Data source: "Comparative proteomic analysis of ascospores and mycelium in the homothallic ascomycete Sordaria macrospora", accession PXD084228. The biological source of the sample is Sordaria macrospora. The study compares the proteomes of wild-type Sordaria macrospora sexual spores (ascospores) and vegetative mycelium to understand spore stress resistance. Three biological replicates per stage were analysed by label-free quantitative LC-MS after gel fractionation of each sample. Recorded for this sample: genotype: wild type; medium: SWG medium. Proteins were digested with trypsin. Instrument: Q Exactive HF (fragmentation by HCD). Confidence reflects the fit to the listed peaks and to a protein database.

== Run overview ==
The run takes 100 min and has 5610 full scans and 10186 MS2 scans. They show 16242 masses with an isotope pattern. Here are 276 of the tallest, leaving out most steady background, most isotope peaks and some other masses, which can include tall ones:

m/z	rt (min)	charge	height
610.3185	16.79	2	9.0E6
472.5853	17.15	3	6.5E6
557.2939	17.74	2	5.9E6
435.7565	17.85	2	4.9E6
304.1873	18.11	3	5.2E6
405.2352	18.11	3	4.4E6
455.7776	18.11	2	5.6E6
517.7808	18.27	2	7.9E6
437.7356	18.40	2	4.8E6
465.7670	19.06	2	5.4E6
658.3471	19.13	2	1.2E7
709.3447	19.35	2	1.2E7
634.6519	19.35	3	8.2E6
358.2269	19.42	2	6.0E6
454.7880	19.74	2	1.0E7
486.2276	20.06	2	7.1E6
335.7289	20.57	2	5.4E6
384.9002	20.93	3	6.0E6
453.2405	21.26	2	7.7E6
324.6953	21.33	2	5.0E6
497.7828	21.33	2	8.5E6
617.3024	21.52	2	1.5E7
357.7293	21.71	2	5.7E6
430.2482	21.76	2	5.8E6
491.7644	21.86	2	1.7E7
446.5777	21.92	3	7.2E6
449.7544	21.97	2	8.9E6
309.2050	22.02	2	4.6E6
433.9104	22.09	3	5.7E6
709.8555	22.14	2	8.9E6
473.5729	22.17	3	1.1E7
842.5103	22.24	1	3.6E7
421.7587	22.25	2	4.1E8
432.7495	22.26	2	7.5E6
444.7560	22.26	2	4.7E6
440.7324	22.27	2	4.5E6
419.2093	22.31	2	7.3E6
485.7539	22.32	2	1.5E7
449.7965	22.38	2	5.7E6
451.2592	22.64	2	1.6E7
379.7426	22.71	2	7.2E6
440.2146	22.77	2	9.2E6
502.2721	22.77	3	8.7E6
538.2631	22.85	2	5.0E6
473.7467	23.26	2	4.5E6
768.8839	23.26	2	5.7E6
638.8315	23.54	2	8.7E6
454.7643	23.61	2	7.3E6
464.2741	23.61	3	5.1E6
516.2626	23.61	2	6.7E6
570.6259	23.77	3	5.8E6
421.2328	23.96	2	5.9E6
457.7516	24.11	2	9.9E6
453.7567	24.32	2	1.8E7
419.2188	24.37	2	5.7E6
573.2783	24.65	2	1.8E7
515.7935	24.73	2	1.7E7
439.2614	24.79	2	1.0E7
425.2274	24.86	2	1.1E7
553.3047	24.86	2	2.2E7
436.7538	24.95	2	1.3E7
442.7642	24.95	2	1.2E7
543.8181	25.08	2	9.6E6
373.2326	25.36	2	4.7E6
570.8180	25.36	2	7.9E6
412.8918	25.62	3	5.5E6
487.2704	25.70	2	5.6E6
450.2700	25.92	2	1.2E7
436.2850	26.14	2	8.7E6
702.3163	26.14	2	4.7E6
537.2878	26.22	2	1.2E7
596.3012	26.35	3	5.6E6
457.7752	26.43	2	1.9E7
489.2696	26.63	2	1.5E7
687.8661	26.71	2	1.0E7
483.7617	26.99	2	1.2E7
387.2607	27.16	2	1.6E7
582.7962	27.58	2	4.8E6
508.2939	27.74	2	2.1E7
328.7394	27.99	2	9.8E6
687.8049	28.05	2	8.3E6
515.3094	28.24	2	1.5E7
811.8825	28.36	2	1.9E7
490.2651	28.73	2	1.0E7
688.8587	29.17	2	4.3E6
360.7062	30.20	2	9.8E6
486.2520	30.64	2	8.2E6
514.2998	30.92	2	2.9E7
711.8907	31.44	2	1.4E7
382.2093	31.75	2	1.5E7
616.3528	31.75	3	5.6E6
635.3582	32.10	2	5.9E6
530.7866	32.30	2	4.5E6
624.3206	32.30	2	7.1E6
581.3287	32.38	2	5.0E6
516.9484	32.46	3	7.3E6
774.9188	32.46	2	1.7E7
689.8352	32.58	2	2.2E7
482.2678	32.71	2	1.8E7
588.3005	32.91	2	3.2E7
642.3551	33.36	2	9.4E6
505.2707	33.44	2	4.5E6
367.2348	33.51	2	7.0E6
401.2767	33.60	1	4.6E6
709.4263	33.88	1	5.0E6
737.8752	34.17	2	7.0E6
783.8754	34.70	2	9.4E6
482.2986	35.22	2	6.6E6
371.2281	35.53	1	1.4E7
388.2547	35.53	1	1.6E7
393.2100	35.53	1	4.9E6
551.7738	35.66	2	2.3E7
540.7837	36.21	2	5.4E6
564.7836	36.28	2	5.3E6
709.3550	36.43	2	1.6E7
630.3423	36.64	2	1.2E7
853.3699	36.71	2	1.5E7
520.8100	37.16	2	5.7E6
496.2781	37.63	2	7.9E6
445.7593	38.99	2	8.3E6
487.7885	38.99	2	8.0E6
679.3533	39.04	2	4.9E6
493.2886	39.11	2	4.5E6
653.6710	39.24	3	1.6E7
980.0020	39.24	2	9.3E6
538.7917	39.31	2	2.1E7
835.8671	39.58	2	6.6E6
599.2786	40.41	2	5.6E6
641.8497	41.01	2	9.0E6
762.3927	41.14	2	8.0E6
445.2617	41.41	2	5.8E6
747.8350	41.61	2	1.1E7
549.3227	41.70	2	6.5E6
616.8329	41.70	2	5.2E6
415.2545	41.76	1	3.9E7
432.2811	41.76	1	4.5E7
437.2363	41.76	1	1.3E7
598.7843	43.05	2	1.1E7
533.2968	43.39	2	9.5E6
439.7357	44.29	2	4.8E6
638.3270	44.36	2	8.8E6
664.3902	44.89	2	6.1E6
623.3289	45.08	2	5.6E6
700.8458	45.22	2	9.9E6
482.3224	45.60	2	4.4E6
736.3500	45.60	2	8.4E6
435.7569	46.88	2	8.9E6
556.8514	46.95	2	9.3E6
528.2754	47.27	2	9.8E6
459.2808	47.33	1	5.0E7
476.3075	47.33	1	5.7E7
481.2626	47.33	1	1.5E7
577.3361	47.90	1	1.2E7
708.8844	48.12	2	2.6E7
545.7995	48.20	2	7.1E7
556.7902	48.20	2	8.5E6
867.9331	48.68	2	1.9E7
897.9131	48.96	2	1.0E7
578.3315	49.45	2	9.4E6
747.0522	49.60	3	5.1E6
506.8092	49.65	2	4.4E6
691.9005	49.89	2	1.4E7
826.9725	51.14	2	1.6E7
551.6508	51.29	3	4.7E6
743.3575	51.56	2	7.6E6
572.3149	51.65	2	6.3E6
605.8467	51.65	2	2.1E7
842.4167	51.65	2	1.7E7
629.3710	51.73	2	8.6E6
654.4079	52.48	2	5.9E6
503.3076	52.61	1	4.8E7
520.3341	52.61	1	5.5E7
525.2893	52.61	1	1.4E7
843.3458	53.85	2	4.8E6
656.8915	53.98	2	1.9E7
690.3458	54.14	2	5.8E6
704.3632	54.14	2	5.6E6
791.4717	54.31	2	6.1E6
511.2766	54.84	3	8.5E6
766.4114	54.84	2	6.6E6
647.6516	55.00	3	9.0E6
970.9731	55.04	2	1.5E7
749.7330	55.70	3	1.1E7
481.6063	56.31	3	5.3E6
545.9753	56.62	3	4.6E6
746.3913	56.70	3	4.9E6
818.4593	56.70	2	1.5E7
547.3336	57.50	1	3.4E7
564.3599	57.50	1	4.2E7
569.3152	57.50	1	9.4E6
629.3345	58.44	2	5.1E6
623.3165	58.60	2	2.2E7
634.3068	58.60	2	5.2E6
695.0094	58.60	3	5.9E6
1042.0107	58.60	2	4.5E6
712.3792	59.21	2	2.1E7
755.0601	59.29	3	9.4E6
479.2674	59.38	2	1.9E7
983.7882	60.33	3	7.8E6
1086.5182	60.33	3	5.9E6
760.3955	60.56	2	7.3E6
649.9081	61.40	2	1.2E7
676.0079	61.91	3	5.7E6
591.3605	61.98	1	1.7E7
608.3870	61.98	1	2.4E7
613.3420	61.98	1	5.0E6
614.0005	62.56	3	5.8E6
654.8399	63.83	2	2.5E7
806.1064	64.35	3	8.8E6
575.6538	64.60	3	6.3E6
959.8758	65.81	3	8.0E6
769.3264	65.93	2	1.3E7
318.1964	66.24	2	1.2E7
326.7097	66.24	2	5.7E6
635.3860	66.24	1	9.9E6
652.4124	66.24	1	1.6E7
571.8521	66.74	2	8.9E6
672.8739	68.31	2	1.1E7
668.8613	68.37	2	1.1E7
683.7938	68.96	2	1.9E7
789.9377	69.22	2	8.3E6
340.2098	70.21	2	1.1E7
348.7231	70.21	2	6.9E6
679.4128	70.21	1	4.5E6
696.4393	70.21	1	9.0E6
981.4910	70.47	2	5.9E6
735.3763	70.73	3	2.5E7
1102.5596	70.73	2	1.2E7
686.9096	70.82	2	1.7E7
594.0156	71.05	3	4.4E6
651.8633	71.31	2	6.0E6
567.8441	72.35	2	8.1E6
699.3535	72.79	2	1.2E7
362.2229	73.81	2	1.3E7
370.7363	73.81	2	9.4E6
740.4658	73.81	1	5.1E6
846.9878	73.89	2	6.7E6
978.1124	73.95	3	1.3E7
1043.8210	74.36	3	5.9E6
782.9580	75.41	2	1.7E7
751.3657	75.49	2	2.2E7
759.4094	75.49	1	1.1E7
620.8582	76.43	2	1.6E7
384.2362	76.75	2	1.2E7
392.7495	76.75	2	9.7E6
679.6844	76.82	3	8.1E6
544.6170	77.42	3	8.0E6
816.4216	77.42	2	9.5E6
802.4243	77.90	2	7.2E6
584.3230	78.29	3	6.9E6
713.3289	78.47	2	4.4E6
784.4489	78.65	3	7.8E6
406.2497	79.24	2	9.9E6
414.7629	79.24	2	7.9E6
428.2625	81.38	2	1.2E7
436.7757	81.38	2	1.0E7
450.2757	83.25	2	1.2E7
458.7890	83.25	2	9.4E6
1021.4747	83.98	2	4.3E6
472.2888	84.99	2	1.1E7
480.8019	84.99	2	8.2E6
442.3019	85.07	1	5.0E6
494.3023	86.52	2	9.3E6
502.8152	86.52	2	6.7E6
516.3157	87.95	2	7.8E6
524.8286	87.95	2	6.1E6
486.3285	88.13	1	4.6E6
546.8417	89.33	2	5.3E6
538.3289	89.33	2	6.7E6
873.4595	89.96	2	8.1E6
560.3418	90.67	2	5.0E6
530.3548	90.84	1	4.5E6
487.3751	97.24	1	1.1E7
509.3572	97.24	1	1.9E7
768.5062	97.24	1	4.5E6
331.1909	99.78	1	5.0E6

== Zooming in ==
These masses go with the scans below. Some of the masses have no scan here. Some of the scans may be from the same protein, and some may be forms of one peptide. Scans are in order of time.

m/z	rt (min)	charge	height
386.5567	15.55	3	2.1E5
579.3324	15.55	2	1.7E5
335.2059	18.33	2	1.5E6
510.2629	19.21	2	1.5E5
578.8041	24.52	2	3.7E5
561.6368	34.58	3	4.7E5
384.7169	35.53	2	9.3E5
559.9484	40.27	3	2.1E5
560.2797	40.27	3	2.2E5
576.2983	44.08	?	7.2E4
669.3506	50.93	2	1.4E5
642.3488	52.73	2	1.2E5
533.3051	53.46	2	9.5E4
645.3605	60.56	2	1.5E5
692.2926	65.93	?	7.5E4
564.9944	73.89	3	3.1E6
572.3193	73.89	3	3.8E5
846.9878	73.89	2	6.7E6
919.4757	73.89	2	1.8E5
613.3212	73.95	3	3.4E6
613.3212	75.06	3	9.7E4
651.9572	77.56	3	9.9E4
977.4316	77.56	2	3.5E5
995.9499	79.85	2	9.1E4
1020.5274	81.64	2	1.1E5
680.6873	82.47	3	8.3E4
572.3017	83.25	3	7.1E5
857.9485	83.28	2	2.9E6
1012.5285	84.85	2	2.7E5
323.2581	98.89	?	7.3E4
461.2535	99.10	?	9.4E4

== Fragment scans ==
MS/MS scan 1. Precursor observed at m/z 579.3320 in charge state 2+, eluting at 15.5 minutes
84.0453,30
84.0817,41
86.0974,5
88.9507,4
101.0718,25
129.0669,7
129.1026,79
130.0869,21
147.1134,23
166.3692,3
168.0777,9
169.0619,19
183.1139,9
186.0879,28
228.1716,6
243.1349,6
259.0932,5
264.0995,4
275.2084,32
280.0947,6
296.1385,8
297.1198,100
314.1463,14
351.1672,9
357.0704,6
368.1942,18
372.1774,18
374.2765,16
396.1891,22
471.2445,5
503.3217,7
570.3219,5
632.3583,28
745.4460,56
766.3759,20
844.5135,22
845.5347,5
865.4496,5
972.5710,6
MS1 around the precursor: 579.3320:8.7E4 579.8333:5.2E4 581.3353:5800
Proposed peptide: QGQVLEEVKK
Confidence: firm, 99%
Also possible: none
From: 40S ribosomal protein S8 (SMACR_06264, A0A8S8ZEW7)
Fragment assignments: {"E-H2O immonium": 84.0453, "K-NH3 immonium": 84.0817, "L/I immonium": 86.0974, "a1": 101.0718, "y1-H2O": 129.1026, "y1-NH3": 130.0869, "y1": 147.1134, "b2-H2O": 168.0777, "b2-NH3": 169.0619, "b2": 186.0879, "VK internal": 228.1716, "LE internal": 243.1349, "EE internal": 259.0932, "y2": 275.2084, "b3-H2O": 296.1385, "b3-NH3": 297.1198, "b3": 314.1463, "LEE internal": 372.1774, "y3": 374.2765, "b4-NH3": 396.1891, "VLEE internal": 471.2445, "y4": 503.3217, "prec-H2O 2+": 570.3219, "y5": 632.3583, "y6": 745.4460, "b7-H2O": 766.3759, "y7": 844.5135, "b8-H2O": 865.4496, "y8": 972.5710}

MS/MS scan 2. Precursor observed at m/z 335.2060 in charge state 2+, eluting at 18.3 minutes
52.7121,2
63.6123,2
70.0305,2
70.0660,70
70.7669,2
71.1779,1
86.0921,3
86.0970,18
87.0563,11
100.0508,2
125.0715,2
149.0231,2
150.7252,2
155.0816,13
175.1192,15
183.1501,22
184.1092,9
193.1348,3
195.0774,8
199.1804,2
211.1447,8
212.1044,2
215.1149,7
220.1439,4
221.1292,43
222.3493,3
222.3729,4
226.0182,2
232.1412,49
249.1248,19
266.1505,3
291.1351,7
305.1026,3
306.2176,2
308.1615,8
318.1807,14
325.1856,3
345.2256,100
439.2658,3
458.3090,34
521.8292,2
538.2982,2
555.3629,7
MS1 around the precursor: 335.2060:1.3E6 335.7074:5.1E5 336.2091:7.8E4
Proposed peptide: GPGLGLR
Confidence: fair, 75%
Also possible: none
From: Histidine-specific methyltransferase SAM-dependent domain-containing protein (SMACR_03045, A0A8S8ZSP7), if the peptide is right
Fragment assignments: {"P immonium": 70.0660, "L/I immonium": 86.0970, "b2": 155.0816, "y1": 175.1192, "a3": 184.1092, "b3": 212.1044, "b4": 325.1856, "y3": 345.2256, "y4": 458.3090}

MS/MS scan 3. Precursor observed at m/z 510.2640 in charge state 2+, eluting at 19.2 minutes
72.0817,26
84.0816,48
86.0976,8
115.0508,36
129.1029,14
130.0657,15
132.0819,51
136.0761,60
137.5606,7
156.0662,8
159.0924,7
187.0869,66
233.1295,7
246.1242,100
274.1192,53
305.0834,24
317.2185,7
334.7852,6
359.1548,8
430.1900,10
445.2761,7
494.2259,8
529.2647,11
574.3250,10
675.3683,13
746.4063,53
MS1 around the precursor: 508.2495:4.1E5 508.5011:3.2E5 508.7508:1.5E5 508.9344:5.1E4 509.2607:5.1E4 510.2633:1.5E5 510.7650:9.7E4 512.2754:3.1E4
Proposed peptide: SWATEQVAK
Confidence: firm, 99%
Also possible: none
From: Carbonic anhydrase (cas2, C1L336)
Fragment assignments: {"V immonium": 72.0817, "K-NH3 immonium": 84.0816, "y1-H2O": 129.1029, "W immonium": 159.0924, "a2": 246.1242, "b2": 274.1192, "y3": 317.2185, "TEQ internal": 359.1548, "y4": 445.2761, "y5": 574.3250, "y6": 675.3683, "y7": 746.4063}

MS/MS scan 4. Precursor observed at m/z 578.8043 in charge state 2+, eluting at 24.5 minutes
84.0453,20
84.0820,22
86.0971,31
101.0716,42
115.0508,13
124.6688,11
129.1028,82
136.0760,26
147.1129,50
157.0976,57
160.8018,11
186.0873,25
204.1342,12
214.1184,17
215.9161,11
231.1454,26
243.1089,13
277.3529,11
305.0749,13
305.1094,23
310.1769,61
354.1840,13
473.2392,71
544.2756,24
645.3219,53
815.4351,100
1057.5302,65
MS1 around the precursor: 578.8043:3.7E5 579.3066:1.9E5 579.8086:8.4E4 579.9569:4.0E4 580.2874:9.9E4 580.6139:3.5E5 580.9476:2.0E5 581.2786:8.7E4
Proposed peptide: VGGQGLTAYYK
Confidence: firm, 99%
Also possible: none
From: CAP20 protein (SMACR_08248, A0A8S8ZSI2)
Fragment assignments: {"Q-NH3 immonium": 84.0453, "K-NH3 immonium": 84.0820, "L/I immonium": 86.0971, "Q immonium": 101.0716, "GG internal": 115.0508, "a2": 129.1028, "Y immonium": 136.0760, "y1": 147.1129, "b2": 157.0976, "GQ internal": 186.0873, "b3": 214.1184, "GGQ internal": 243.1089, "y2": 310.1769, "y3": 473.2392, "y4": 544.2756, "y5": 645.3219, "y7": 815.4351, "y10": 1057.5302}

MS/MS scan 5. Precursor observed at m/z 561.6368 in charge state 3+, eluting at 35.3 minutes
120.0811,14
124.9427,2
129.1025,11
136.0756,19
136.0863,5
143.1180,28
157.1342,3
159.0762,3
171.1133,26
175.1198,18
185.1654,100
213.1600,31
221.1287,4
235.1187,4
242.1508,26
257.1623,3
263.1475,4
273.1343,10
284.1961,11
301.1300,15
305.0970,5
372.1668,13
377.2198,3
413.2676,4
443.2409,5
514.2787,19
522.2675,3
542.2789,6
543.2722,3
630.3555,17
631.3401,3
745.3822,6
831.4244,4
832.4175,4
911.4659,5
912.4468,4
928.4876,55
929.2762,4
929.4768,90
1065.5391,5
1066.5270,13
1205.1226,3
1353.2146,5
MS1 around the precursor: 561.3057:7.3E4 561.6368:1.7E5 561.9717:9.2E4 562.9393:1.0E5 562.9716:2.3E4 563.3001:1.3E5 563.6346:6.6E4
Proposed peptide: VIAVAYHPSN(deam)NELVR
Confidence: fair, 70%
Also possible: VIAVAYHPSNN(deam)ELVR (speculative, 25%)
Positional isomers that this scan does not fully resolve.
From: 40S ribosomal protein S8 (SMACR_06264, A0A8S8ZEW7)
Fragment assignments, taking the likeliest candidate: {"Y immonium": 136.0756, "AV-CO internal": 143.1180, "AV internal": 171.1133, "y1": 175.1198, "a2": 185.1654, "b2": 213.1600, "HP internal": 235.1187, "AVA internal": 242.1508, "y2-NH3": 257.1623, "YH-CO internal": 273.1343, "b3": 284.1961, "YH internal": 301.1300, "AYH internal": 372.1668, "y5": 630.3555, "y6": 745.3822, "y7": 832.4175, "y8-H2O": 911.4659, "y8-NH3": 912.4468, "y8": 929.4768, "y9": 1066.5270}

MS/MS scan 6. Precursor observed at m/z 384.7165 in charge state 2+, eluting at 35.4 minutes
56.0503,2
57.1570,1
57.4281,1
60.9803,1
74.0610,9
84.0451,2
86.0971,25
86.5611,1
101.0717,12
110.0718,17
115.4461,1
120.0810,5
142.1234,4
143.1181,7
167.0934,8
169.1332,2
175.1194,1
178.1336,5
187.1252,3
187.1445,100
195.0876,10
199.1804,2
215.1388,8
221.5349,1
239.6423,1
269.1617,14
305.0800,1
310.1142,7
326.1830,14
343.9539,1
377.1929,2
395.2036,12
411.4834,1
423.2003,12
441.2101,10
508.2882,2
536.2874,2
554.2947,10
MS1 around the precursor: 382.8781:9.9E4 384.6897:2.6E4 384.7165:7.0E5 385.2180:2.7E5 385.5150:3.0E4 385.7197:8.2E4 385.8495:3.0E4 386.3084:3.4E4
Proposed peptide: TLLDGHI
Confidence: good, 95%
Also possible: none
From: Uncharacterized protein (SMACR_07851, A0A8S8ZTD8)
Fragment assignments: {"a1": 74.0610, "L/I immonium": 86.0971, "H immonium": 110.0718, "GH-CO internal": 167.0934, "a2": 187.1445, "GH internal": 195.0876, "b2": 215.1388, "y2": 269.1617, "DGH internal": 310.1142, "y3": 326.1830, "y4-H2O": 423.2003, "y4": 441.2101, "y5-H2O": 536.2874, "y5": 554.2947}

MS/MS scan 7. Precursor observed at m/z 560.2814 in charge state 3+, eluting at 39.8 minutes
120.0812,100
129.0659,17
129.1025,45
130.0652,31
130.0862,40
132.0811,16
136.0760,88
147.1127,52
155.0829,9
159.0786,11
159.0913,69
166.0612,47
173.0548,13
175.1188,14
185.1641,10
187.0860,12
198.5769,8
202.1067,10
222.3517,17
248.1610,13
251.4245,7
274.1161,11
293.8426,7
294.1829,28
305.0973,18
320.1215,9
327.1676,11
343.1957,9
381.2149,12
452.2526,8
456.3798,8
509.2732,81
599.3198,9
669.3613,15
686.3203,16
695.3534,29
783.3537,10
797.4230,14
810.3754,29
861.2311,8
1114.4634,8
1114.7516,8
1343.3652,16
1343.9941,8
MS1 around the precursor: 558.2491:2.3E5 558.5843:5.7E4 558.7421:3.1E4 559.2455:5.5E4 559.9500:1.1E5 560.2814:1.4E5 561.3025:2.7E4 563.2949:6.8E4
Proposed peptide: IPTQTGAAGADWGASFK isolated at M+1
Confidence: firm, 99%
Also possible: none
From: Uncharacterized protein (SMACR_07851, A0A8S8ZTD8)
Fragment assignments: {"F immonium": 120.0812, "GA internal": 129.0659, "y1-H2O": 129.1025, "y1-NH3": 130.0862, "y1": 147.1127, "TG internal": 159.0786, "W immonium": 159.0913, "y2": 294.1829, "PTQ internal": 327.1676, "y3": 381.2149, "y4": 452.2526, "y5": 509.2732, "b7": 669.3613, "y6": 695.3534, "b9": 797.4230, "y7": 810.3754}

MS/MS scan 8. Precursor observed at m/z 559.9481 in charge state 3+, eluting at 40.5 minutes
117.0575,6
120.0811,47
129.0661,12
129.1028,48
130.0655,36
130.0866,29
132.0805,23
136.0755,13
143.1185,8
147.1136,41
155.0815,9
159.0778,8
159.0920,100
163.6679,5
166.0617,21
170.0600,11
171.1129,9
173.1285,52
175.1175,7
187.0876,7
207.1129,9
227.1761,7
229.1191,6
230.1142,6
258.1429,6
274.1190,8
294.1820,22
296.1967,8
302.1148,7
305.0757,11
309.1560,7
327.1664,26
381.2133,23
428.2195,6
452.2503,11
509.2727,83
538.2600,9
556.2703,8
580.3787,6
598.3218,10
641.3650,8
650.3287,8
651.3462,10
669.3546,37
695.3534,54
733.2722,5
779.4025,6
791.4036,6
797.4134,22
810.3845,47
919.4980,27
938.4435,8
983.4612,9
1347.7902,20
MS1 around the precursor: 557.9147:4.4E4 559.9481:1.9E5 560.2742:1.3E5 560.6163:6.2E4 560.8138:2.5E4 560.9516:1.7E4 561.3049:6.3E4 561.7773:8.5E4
Proposed peptide: IPTQTGAAGADWGASFK
Confidence: firm, 99%
Also possible: none
From: Uncharacterized protein (SMACR_07851, A0A8S8ZTD8)
Fragment assignments: {"F immonium": 120.0811, "GA internal": 129.0661, "y1-H2O": 129.1028, "y1-NH3": 130.0866, "y1": 147.1136, "TG internal": 159.0778, "W immonium": 159.0920, "TQ internal": 230.1142, "DW-CO internal": 274.1190, "y2": 294.1820, "DW internal": 302.1148, "PTQ-H2O internal": 309.1560, "PTQ internal": 327.1664, "y3": 381.2133, "y4": 452.2503, "y5": 509.2727, "PTQTGA internal": 556.2703, "b6": 598.3218, "a7": 641.3650, "b7-H2O": 651.3462, "b7": 669.3546, "y6": 695.3534, "b9-H2O": 779.4025, "b9": 797.4134, "y7": 810.3845, "y9": 938.4435}

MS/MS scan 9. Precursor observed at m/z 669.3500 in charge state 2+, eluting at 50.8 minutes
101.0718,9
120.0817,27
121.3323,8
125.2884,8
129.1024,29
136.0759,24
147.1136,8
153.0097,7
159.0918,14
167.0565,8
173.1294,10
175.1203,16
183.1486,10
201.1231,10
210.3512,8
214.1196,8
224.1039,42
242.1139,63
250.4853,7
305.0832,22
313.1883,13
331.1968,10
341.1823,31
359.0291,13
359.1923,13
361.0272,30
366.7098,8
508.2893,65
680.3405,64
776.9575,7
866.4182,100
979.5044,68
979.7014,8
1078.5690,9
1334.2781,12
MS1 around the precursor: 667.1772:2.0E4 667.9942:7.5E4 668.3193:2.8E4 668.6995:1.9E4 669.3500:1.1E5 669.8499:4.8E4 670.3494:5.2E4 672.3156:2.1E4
Proposed peptide: GTTVIWGDYGLR
Confidence: firm, 99%
Also possible: none
From: Ribosomal protein L10e/L16 domain-containing protein (SMACR_06759, A0A8S8ZLP8)
Fragment assignments: {"Y immonium": 136.0759, "W immonium": 159.0918, "TV-CO internal": 173.1294, "y1": 175.1203, "TV internal": 201.1231, "b3-H2O": 242.1139, "a4": 331.1968, "b4-H2O": 341.1823, "b4": 359.1923, "y4": 508.2893, "y6": 680.3405, "y7": 866.4182, "y8": 979.5044, "y9": 1078.5690}

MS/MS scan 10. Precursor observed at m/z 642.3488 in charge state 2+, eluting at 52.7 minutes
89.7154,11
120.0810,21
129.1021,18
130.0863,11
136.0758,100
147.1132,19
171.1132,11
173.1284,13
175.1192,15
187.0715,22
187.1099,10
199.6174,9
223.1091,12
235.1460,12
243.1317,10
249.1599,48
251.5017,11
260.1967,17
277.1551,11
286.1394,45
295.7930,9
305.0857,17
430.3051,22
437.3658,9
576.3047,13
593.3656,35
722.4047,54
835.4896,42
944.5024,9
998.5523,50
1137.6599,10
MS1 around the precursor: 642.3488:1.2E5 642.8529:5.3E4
Proposed peptide: ADVYLEYGLIK
Confidence: firm, 99%
Also possible: none
From: Amidohydrolase-related domain-containing protein (SMACR_09539, A0A8S9A0V4)
Fragment assignments: {"y1-H2O": 129.1021, "y1-NH3": 130.0863, "Y immonium": 136.0758, "y1": 147.1132, "GL internal": 171.1132, "b2": 187.0715, "LE internal": 243.1317, "YL-CO internal": 249.1599, "y2": 260.1967, "YL internal": 277.1551, "b3": 286.1394, "y4": 430.3051, "y5": 593.3656, "y6": 722.4047, "y7": 835.4896, "y8": 998.5523}

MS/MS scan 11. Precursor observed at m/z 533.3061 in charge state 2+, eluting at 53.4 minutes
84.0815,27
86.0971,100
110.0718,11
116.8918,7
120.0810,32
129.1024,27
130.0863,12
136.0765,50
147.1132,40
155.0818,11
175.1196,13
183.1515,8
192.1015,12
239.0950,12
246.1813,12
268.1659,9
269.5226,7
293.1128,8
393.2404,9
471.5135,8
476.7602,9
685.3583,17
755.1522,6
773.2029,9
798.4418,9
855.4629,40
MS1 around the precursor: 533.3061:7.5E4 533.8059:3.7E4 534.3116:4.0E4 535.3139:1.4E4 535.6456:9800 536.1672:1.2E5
Proposed peptide: LPGLYEFVK
Confidence: firm, 99%
Also possible: none
From: Ribosomal protein L10e/L16 domain-containing protein (SMACR_06759, A0A8S8ZLP8)
Fragment assignments: {"K-NH3 immonium": 84.0815, "L/I immonium": 86.0971, "F immonium": 120.0810, "y1-H2O": 129.1024, "y1-NH3": 130.0863, "Y immonium": 136.0765, "y1": 147.1132, "PG internal": 155.0818, "a2": 183.1515, "y2": 246.1813, "b3": 268.1659, "YE internal": 293.1128, "y8 2+": 476.7602, "y5": 685.3583, "y6": 798.4418, "y7": 855.4629}

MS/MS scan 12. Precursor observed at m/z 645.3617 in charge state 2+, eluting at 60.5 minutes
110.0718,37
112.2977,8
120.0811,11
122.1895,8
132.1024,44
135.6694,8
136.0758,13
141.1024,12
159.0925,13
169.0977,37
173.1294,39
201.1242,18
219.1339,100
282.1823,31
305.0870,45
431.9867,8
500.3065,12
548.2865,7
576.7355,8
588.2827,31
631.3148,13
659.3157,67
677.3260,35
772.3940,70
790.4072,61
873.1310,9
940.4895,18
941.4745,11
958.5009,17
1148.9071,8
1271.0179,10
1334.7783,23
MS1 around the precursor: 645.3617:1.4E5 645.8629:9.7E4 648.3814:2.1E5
Proposed peptide: EPLEHAIPALSL
Confidence: good, 90%
Also possible: none
From: ER membrane protein complex subunit 4 (SMACR_07170, A0A8S8ZTP7)
Fragment assignments: {"H immonium": 110.0718, "y1": 132.1024, "PA-CO internal": 141.1024, "PA internal": 169.0977, "y2-H2O": 201.1242, "y2": 219.1339, "AIP internal": 282.1823, "y5": 500.3065, "PLEHA internal": 548.2865, "b5-H2O": 588.2827, "b6-H2O": 659.3157, "b6": 677.3260, "b7-H2O": 772.3940, "b7": 790.4072, "b9-H2O": 940.4895, "b9": 958.5009}

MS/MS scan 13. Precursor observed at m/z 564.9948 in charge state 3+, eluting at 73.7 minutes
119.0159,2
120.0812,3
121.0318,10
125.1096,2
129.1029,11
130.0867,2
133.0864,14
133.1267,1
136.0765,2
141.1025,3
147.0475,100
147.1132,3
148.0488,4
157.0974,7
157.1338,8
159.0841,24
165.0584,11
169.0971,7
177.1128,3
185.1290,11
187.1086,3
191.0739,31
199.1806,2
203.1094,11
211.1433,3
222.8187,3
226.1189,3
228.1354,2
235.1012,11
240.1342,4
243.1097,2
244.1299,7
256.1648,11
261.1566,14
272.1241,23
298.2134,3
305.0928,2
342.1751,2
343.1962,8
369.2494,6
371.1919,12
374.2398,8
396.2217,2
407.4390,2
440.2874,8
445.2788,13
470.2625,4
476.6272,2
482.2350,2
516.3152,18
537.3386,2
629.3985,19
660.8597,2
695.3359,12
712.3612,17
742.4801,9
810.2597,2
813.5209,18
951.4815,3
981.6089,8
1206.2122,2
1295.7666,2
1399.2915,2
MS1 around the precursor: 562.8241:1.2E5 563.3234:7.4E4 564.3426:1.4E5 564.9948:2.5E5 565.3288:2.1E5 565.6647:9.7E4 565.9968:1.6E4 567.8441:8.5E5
Proposed peptide: VGDVVGANPAAILAALNK
Confidence: firm, 99%
Also possible: none
From: Thioredoxin domain-containing protein (SMACR_04684, A0A8S8ZNI7)
Fragment assignments: {"a2": 129.1029, "y1-NH3": 130.0867, "y1": 147.1132, "b2": 157.0974, "VGA internal": 228.1354, "PAA internal": 240.1342, "GAN internal": 243.1097, "a3": 244.1299, "VVG internal": 256.1648, "y2": 261.1566, "b3": 272.1241, "AIL internal": 298.2134, "VGAN internal": 342.1751, "a4": 343.1962, "AAIL internal": 369.2494, "b4": 371.1919, "y3": 374.2398, "y4": 445.2788, "b5": 470.2625, "y5": 516.3152, "PAAILA internal": 537.3386, "y6": 629.3985, "b8-NH3": 695.3359, "b8": 712.3612, "y7": 742.4801, "y8": 813.5209, "b11": 951.4815, "y10": 981.6089}

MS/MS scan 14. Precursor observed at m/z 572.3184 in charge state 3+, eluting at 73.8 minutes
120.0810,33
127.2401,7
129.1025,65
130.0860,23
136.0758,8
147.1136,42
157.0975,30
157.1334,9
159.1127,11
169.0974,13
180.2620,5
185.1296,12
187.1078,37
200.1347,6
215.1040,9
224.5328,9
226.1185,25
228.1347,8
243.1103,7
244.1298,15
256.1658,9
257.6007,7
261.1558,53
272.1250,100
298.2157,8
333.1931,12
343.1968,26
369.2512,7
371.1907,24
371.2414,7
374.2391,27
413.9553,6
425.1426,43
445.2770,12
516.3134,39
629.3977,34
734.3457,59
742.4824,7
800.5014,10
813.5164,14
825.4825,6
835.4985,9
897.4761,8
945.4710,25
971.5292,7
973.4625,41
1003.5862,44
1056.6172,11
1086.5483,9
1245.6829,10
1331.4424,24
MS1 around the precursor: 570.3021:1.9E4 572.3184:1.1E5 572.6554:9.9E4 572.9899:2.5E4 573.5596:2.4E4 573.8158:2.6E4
Proposed peptide: no reliable match

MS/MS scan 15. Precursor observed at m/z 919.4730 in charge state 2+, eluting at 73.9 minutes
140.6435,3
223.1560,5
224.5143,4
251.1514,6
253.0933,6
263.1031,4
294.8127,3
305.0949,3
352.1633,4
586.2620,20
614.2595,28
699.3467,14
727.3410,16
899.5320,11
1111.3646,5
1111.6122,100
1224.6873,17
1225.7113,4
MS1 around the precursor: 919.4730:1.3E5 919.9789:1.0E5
Proposed peptide: FDVDHLPDLAQELGIR
Confidence: good, 90%
Also possible: none
From: Thioredoxin domain-containing protein (SMACR_04684, A0A8S8ZNI7)
Fragment assignments: {"HL-CO internal": 223.1560, "HL internal": 251.1514, "DH internal": 253.0933, "b2": 263.1031, "VDH internal": 352.1633, "a5": 586.2620, "b5": 614.2595, "a6": 699.3467, "b6": 727.3410, "y8": 899.5320, "y10": 1111.6122, "y11": 1224.6873}

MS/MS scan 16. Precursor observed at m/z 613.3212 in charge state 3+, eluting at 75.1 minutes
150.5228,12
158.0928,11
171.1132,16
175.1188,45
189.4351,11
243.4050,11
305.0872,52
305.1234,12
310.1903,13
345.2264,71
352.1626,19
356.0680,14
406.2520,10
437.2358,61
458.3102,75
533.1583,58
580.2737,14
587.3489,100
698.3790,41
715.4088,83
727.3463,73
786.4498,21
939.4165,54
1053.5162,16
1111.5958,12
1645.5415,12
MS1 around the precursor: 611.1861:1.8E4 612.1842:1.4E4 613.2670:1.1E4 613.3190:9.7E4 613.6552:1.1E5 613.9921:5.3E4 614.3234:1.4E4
Proposed peptide: FDVDHLPDLAQELGIR
Confidence: firm, 99%
Also possible: none
From: Thioredoxin domain-containing protein (SMACR_04684, A0A8S8ZNI7)
Fragment assignments: {"y1-NH3": 158.0928, "LG internal": 171.1132, "y1": 175.1188, "y3": 345.2264, "VDH internal": 352.1626, "y4": 458.3102, "y5": 587.3489, "y6-NH3": 698.3790, "y6": 715.4088, "b6": 727.3463, "y7": 786.4498, "b8": 939.4165, "y10": 1111.5958}

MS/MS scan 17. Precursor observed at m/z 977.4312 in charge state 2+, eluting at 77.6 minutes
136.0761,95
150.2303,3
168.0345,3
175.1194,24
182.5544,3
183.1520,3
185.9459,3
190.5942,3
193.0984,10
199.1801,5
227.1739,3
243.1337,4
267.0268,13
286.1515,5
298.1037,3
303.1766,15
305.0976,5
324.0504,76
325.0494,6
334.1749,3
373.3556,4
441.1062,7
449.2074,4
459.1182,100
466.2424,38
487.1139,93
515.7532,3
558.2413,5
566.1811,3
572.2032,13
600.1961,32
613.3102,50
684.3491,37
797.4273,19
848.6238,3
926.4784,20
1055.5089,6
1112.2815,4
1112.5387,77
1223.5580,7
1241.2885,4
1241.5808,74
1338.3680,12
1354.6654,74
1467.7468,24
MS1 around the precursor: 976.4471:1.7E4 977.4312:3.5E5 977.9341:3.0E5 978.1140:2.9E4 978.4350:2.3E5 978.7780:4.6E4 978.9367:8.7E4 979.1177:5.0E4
Proposed peptide: C(triox)DGYILEGEELAFYQR
Confidence: good, 85%
Also possible: none
From: 40S ribosomal protein S8 (SMACR_06264, A0A8S8ZEW7)
Fragment assignments: {"Y immonium": 136.0761, "y1": 175.1194, "IL-CO internal": 199.1801, "IL internal": 227.1739, "LE internal": 243.1337, "b2": 267.0268, "y2-NH3": 286.1515, "y2": 303.1766, "b3": 324.0504, "GYI internal": 334.1749, "a4": 459.1182, "y3": 466.2424, "b4": 487.1139, "a5": 572.2032, "b5": 600.1961, "y4": 613.3102, "y5": 684.3491, "y6": 797.4273, "y7": 926.4784, "y8": 1055.5089, "y9": 1112.5387, "y10-H2O": 1223.5580, "y10": 1241.5808, "y11": 1354.6654, "y12": 1467.7468}

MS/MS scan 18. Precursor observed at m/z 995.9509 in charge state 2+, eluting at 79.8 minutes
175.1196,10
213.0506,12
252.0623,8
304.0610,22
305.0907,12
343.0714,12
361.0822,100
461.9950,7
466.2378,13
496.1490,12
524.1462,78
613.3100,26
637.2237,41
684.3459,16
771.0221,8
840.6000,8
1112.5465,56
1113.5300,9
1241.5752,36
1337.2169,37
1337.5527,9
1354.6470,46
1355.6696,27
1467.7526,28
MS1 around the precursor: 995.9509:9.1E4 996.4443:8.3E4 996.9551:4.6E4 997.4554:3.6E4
Compared with scan 17, this peptide measures about 37.04 Da heavier. The peaks in common include that scan's y1, y3, y4, y5, y9, y10, y11 and y12. Moved by the same mass: that scan's b2 to 304.0610, b3 to 361.0822, b4 to 524.1462, b5 to 637.2237.
Proposed peptide: (fo)-C(cam)DGYILEGEELAFYQR
Confidence: good, 90%
Also possible: none
From: 40S ribosomal protein S8 (SMACR_06264, A0A8S8ZEW7)
Fragment assignments: {"y1": 175.1196, "b2": 304.0610, "b3-H2O": 343.0714, "b3": 361.0822, "y3": 466.2378, "a4": 496.1490, "b4": 524.1462, "y4": 613.3100, "b5": 637.2237, "y5": 684.3459, "y9": 1112.5465, "y10": 1241.5752, "y11": 1354.6470, "y12": 1467.7526}

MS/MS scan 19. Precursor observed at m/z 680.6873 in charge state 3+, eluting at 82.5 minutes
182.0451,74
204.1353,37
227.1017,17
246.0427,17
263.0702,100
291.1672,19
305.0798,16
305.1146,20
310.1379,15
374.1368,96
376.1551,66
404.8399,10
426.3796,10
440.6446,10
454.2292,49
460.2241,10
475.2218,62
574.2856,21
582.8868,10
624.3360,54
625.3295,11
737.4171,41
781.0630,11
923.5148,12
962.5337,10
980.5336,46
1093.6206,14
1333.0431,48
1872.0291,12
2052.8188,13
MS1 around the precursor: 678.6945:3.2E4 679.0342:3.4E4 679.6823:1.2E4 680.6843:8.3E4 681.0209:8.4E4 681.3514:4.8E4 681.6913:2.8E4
Proposed peptide: DM(ox)IVVPEM(ox)IGSVIGIYSGK
Confidence: firm, 99%
Also possible: none
From: 40S ribosomal protein S15 (SMACR_00248, A0A8S9A7A4)
Fragment assignments: {"y2": 204.1353, "PE internal": 227.1017, "b2": 263.0702, "y3": 291.1672, "PEM(ox) internal": 374.1368, "b3": 376.1551, "y4": 454.2292, "b4": 475.2218, "b5": 574.2856, "y6": 624.3360, "y7": 737.4171, "y9": 923.5148, "y10-H2O": 962.5337, "y10": 980.5336, "y11": 1093.6206}

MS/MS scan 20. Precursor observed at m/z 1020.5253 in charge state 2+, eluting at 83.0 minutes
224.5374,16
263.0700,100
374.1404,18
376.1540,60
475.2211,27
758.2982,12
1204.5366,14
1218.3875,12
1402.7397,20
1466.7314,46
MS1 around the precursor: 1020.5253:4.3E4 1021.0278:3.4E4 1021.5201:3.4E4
The same neutral mass as scan 19, at another charge. The peaks in common include scan 19's b2, b3 and b4.
Proposed peptide: DM(ox)IVVPEM(ox)IGSVIGIYSGK
Confidence: good, 90%
Also possible: none
From: 40S ribosomal protein S15 (SMACR_00248, A0A8S9A7A4)
Fragment assignments: {"b2": 263.0700, "PEM(ox) internal": 374.1404, "b3": 376.1540, "b4": 475.2211, "b11": 1204.5366, "y14": 1466.7314}

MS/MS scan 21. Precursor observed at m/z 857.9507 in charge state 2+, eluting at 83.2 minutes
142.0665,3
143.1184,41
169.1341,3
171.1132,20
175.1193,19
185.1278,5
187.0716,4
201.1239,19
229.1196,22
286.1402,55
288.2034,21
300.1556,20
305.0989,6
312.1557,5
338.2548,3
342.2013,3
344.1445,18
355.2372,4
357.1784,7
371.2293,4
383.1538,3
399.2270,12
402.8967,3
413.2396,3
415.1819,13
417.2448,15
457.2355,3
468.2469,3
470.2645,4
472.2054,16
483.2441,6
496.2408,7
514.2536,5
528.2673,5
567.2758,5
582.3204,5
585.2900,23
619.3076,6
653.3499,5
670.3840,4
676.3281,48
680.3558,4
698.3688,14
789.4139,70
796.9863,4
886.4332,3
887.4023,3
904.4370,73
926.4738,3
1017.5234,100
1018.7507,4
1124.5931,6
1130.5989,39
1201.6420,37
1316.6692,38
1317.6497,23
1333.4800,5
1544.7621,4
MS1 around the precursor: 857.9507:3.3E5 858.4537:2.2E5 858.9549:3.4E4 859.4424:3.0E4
Proposed peptide: GIDLDALLDLGSDELR
Confidence: firm, 99%
Also possible: none
From: 40S ribosomal protein S15 (SMACR_00248, A0A8S9A7A4)
Fragment assignments: {"a2": 143.1184, "b2": 171.1132, "y1": 175.1193, "AL internal": 185.1278, "DA internal": 187.0716, "ID-CO internal": 201.1239, "ID internal": 229.1196, "b3": 286.1402, "y2": 288.2034, "LDA internal": 300.1556, "IDL internal": 342.2013, "DLD internal": 344.1445, "a4": 371.2293, "b4": 399.2270, "LDAL internal": 413.2396, "DLDA internal": 415.1819, "y3": 417.2448, "b5-H2O": 496.2408, "b5": 514.2536, "b6-H2O": 567.2758, "b6": 585.2900, "y5": 619.3076, "y6": 676.3281, "b7-H2O": 680.3558, "b7": 698.3688, "y7": 789.4139, "y8-H2O": 886.4332, "y8-NH3": 887.4023, "y8": 904.4370, "b9": 926.4738, "y9": 1017.5234, "y10": 1130.5989, "y11": 1201.6420, "y12": 1316.6692, "y14": 1544.7621}

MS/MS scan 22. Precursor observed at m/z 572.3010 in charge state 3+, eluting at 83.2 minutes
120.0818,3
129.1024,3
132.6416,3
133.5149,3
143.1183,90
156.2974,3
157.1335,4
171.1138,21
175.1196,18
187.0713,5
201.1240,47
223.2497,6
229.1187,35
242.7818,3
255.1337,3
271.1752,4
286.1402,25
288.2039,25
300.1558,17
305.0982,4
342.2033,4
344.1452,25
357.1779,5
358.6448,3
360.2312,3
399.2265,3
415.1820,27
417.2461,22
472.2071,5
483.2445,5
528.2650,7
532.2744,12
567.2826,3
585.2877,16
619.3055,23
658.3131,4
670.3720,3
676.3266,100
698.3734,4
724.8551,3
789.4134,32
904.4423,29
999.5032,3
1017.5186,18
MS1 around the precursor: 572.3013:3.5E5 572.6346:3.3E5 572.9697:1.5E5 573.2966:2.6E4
The same neutral mass as scan 21, in a different charge state and at about the same time. Recurring here: that scan's y1, y2, y3, y5, y6, y7, y8 and y9.
Proposed peptide: GIDLDALLDLGSDELR
Confidence: firm, 99%
Also possible: none
From: 40S ribosomal protein S15 (SMACR_00248, A0A8S9A7A4)
Fragment assignments: {"a2": 143.1183, "b2": 171.1138, "y1": 175.1196, "DA internal": 187.0713, "ID-CO internal": 201.1240, "ID internal": 229.1187, "y2-NH3": 271.1752, "b3": 286.1402, "y2": 288.2039, "LDA internal": 300.1558, "IDL internal": 342.2033, "DLD internal": 344.1452, "b4": 399.2265, "DLDA internal": 415.1820, "y3": 417.2461, "y4": 532.2744, "b6-H2O": 567.2826, "b6": 585.2877, "y5": 619.3055, "y6-H2O": 658.3131, "y6": 676.3266, "b7": 698.3734, "y7": 789.4134, "y8": 904.4423, "y9-H2O": 999.5032, "y9": 1017.5186}

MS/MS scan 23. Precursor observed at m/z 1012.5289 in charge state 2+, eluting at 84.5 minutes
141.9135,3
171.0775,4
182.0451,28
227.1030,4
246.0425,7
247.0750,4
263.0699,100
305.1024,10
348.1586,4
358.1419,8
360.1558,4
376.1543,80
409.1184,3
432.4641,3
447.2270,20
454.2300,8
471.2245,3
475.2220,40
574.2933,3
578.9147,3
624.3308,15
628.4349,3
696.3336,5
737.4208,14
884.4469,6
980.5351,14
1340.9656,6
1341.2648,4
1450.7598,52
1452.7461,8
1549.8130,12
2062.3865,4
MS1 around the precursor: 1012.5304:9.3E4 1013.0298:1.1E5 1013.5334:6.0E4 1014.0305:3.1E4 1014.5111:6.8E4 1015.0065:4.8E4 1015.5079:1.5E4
Relative to scan 20, this peptide measures about 15.99 Da lighter. Recurring here: that scan's b2, b3 and b4. Shifted by that mass: that scan's y14 to 1450.7598.
Proposed peptide: DM(ox)IVVPEMIGSVIGIYSGK
Confidence: good, 90%
Also possible: none
From: 40S ribosomal protein S15 (SMACR_00248, A0A8S9A7A4)
Fragment assignments: {"PE internal": 227.1030, "b2": 263.0699, "a3": 348.1586, "b3-H2O": 358.1419, "b3": 376.1543, "a4": 447.2270, "y4": 454.2300, "PEMI internal": 471.2245, "b4": 475.2220, "b5": 574.2933, "y6": 624.3308, "y7": 737.4208, "y10": 980.5351, "y14": 1450.7598}

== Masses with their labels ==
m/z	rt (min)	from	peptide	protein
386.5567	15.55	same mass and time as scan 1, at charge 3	QGQVLEEVKK	40S ribosomal protein S8 (A0A8S8ZEW7)
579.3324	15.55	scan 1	QGQVLEEVKK	40S ribosomal protein S8 (A0A8S8ZEW7)
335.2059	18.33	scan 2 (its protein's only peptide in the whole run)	GPGLGLR (uncertain)	Histidine-specific methyltransferase SAM-dependent domain-containing protein (A0A8S8ZSP7), if the peptide is right (rests on one peptide)
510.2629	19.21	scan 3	SWATEQVAK	cas2
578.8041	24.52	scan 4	VGGQGLTAYYK	CAP20 protein (A0A8S8ZSI2)
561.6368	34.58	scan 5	VIAVAYHPSN(deam)NELVR (site uncertain)	40S ribosomal protein S8 (A0A8S8ZEW7)
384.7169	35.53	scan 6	TLLDGHI	Uncharacterized protein (A0A8S8ZTD8)
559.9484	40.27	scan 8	IPTQTGAAGADWGASFK	Uncharacterized protein (A0A8S8ZTD8)
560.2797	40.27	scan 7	IPTQTGAAGADWGASFK isolated at M+1	Uncharacterized protein (A0A8S8ZTD8)
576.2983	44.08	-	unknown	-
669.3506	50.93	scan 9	GTTVIWGDYGLR	Ribosomal protein L10e/L16 domain-containing protein (A0A8S8ZLP8)
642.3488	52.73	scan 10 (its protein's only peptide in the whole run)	ADVYLEYGLIK	Amidohydrolase-related domain-containing protein (A0A8S9A0V4) (rests on one peptide)
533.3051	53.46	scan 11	LPGLYEFVK	Ribosomal protein L10e/L16 domain-containing protein (A0A8S8ZLP8)
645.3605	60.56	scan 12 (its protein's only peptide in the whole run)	EPLEHAIPALSL	ER membrane protein complex subunit 4 (A0A8S8ZTP7) (rests on one peptide)
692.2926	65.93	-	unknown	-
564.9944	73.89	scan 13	VGDVVGANPAAILAALNK	Thioredoxin domain-containing protein (A0A8S8ZNI7)
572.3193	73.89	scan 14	unknown	-
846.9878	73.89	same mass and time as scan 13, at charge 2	VGDVVGANPAAILAALNK	Thioredoxin domain-containing protein (A0A8S8ZNI7)
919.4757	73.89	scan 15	FDVDHLPDLAQELGIR	Thioredoxin domain-containing protein (A0A8S8ZNI7)
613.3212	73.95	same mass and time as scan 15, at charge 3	FDVDHLPDLAQELGIR	Thioredoxin domain-containing protein (A0A8S8ZNI7)
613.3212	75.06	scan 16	FDVDHLPDLAQELGIR	Thioredoxin domain-containing protein (A0A8S8ZNI7)
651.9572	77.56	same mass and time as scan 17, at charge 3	C(triox)DGYILEGEELAFYQR	40S ribosomal protein S8 (A0A8S8ZEW7)
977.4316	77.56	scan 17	C(triox)DGYILEGEELAFYQR	40S ribosomal protein S8 (A0A8S8ZEW7)
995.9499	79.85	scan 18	(fo)-C(cam)DGYILEGEELAFYQR	40S ribosomal protein S8 (A0A8S8ZEW7)
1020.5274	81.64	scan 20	DM(ox)IVVPEM(ox)IGSVIGIYSGK	40S ribosomal protein S15 (A0A8S9A7A4)
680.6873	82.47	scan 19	DM(ox)IVVPEM(ox)IGSVIGIYSGK	40S ribosomal protein S15 (A0A8S9A7A4)
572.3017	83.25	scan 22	GIDLDALLDLGSDELR	40S ribosomal protein S15 (A0A8S9A7A4)
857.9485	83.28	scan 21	GIDLDALLDLGSDELR	40S ribosomal protein S15 (A0A8S9A7A4)
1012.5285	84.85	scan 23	DM(ox)IVVPEMIGSVIGIYSGK	40S ribosomal protein S15 (A0A8S9A7A4)
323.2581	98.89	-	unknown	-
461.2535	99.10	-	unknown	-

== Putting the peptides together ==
- Scans 1, 5, 17 and 18: 3 peptides of 40S ribosomal protein S8 (SMACR_06264, A0A8S8ZEW7). These scans cover residues 78-92, 129-138 and 183-198 of its 202 residues.
- Scans 6, 7 and 8: 2 peptides of Uncharacterized protein (SMACR_07851, A0A8S8ZTD8). These scans cover residues 51-67 and 92-98 of its 98 residues.
- Scans 9 and 11: 2 peptides of Ribosomal protein L10e/L16 domain-containing protein (SMACR_06759, A0A8S8ZLP8). These scans cover residues 198-209 and 302-310 of its 359 residues.
- Scans 13, 15 and 16: 2 peptides of Thioredoxin domain-containing protein (SMACR_04684, A0A8S8ZNI7). These scans cover residues 96-111 and 125-142 of its 145 residues.
- Scans 19, 20, 21, 22 and 23: 2 peptides of 40S ribosomal protein S15 (SMACR_00248, A0A8S9A7A4). These scans cover residues 26-41 and 89-107 of its 152 residues.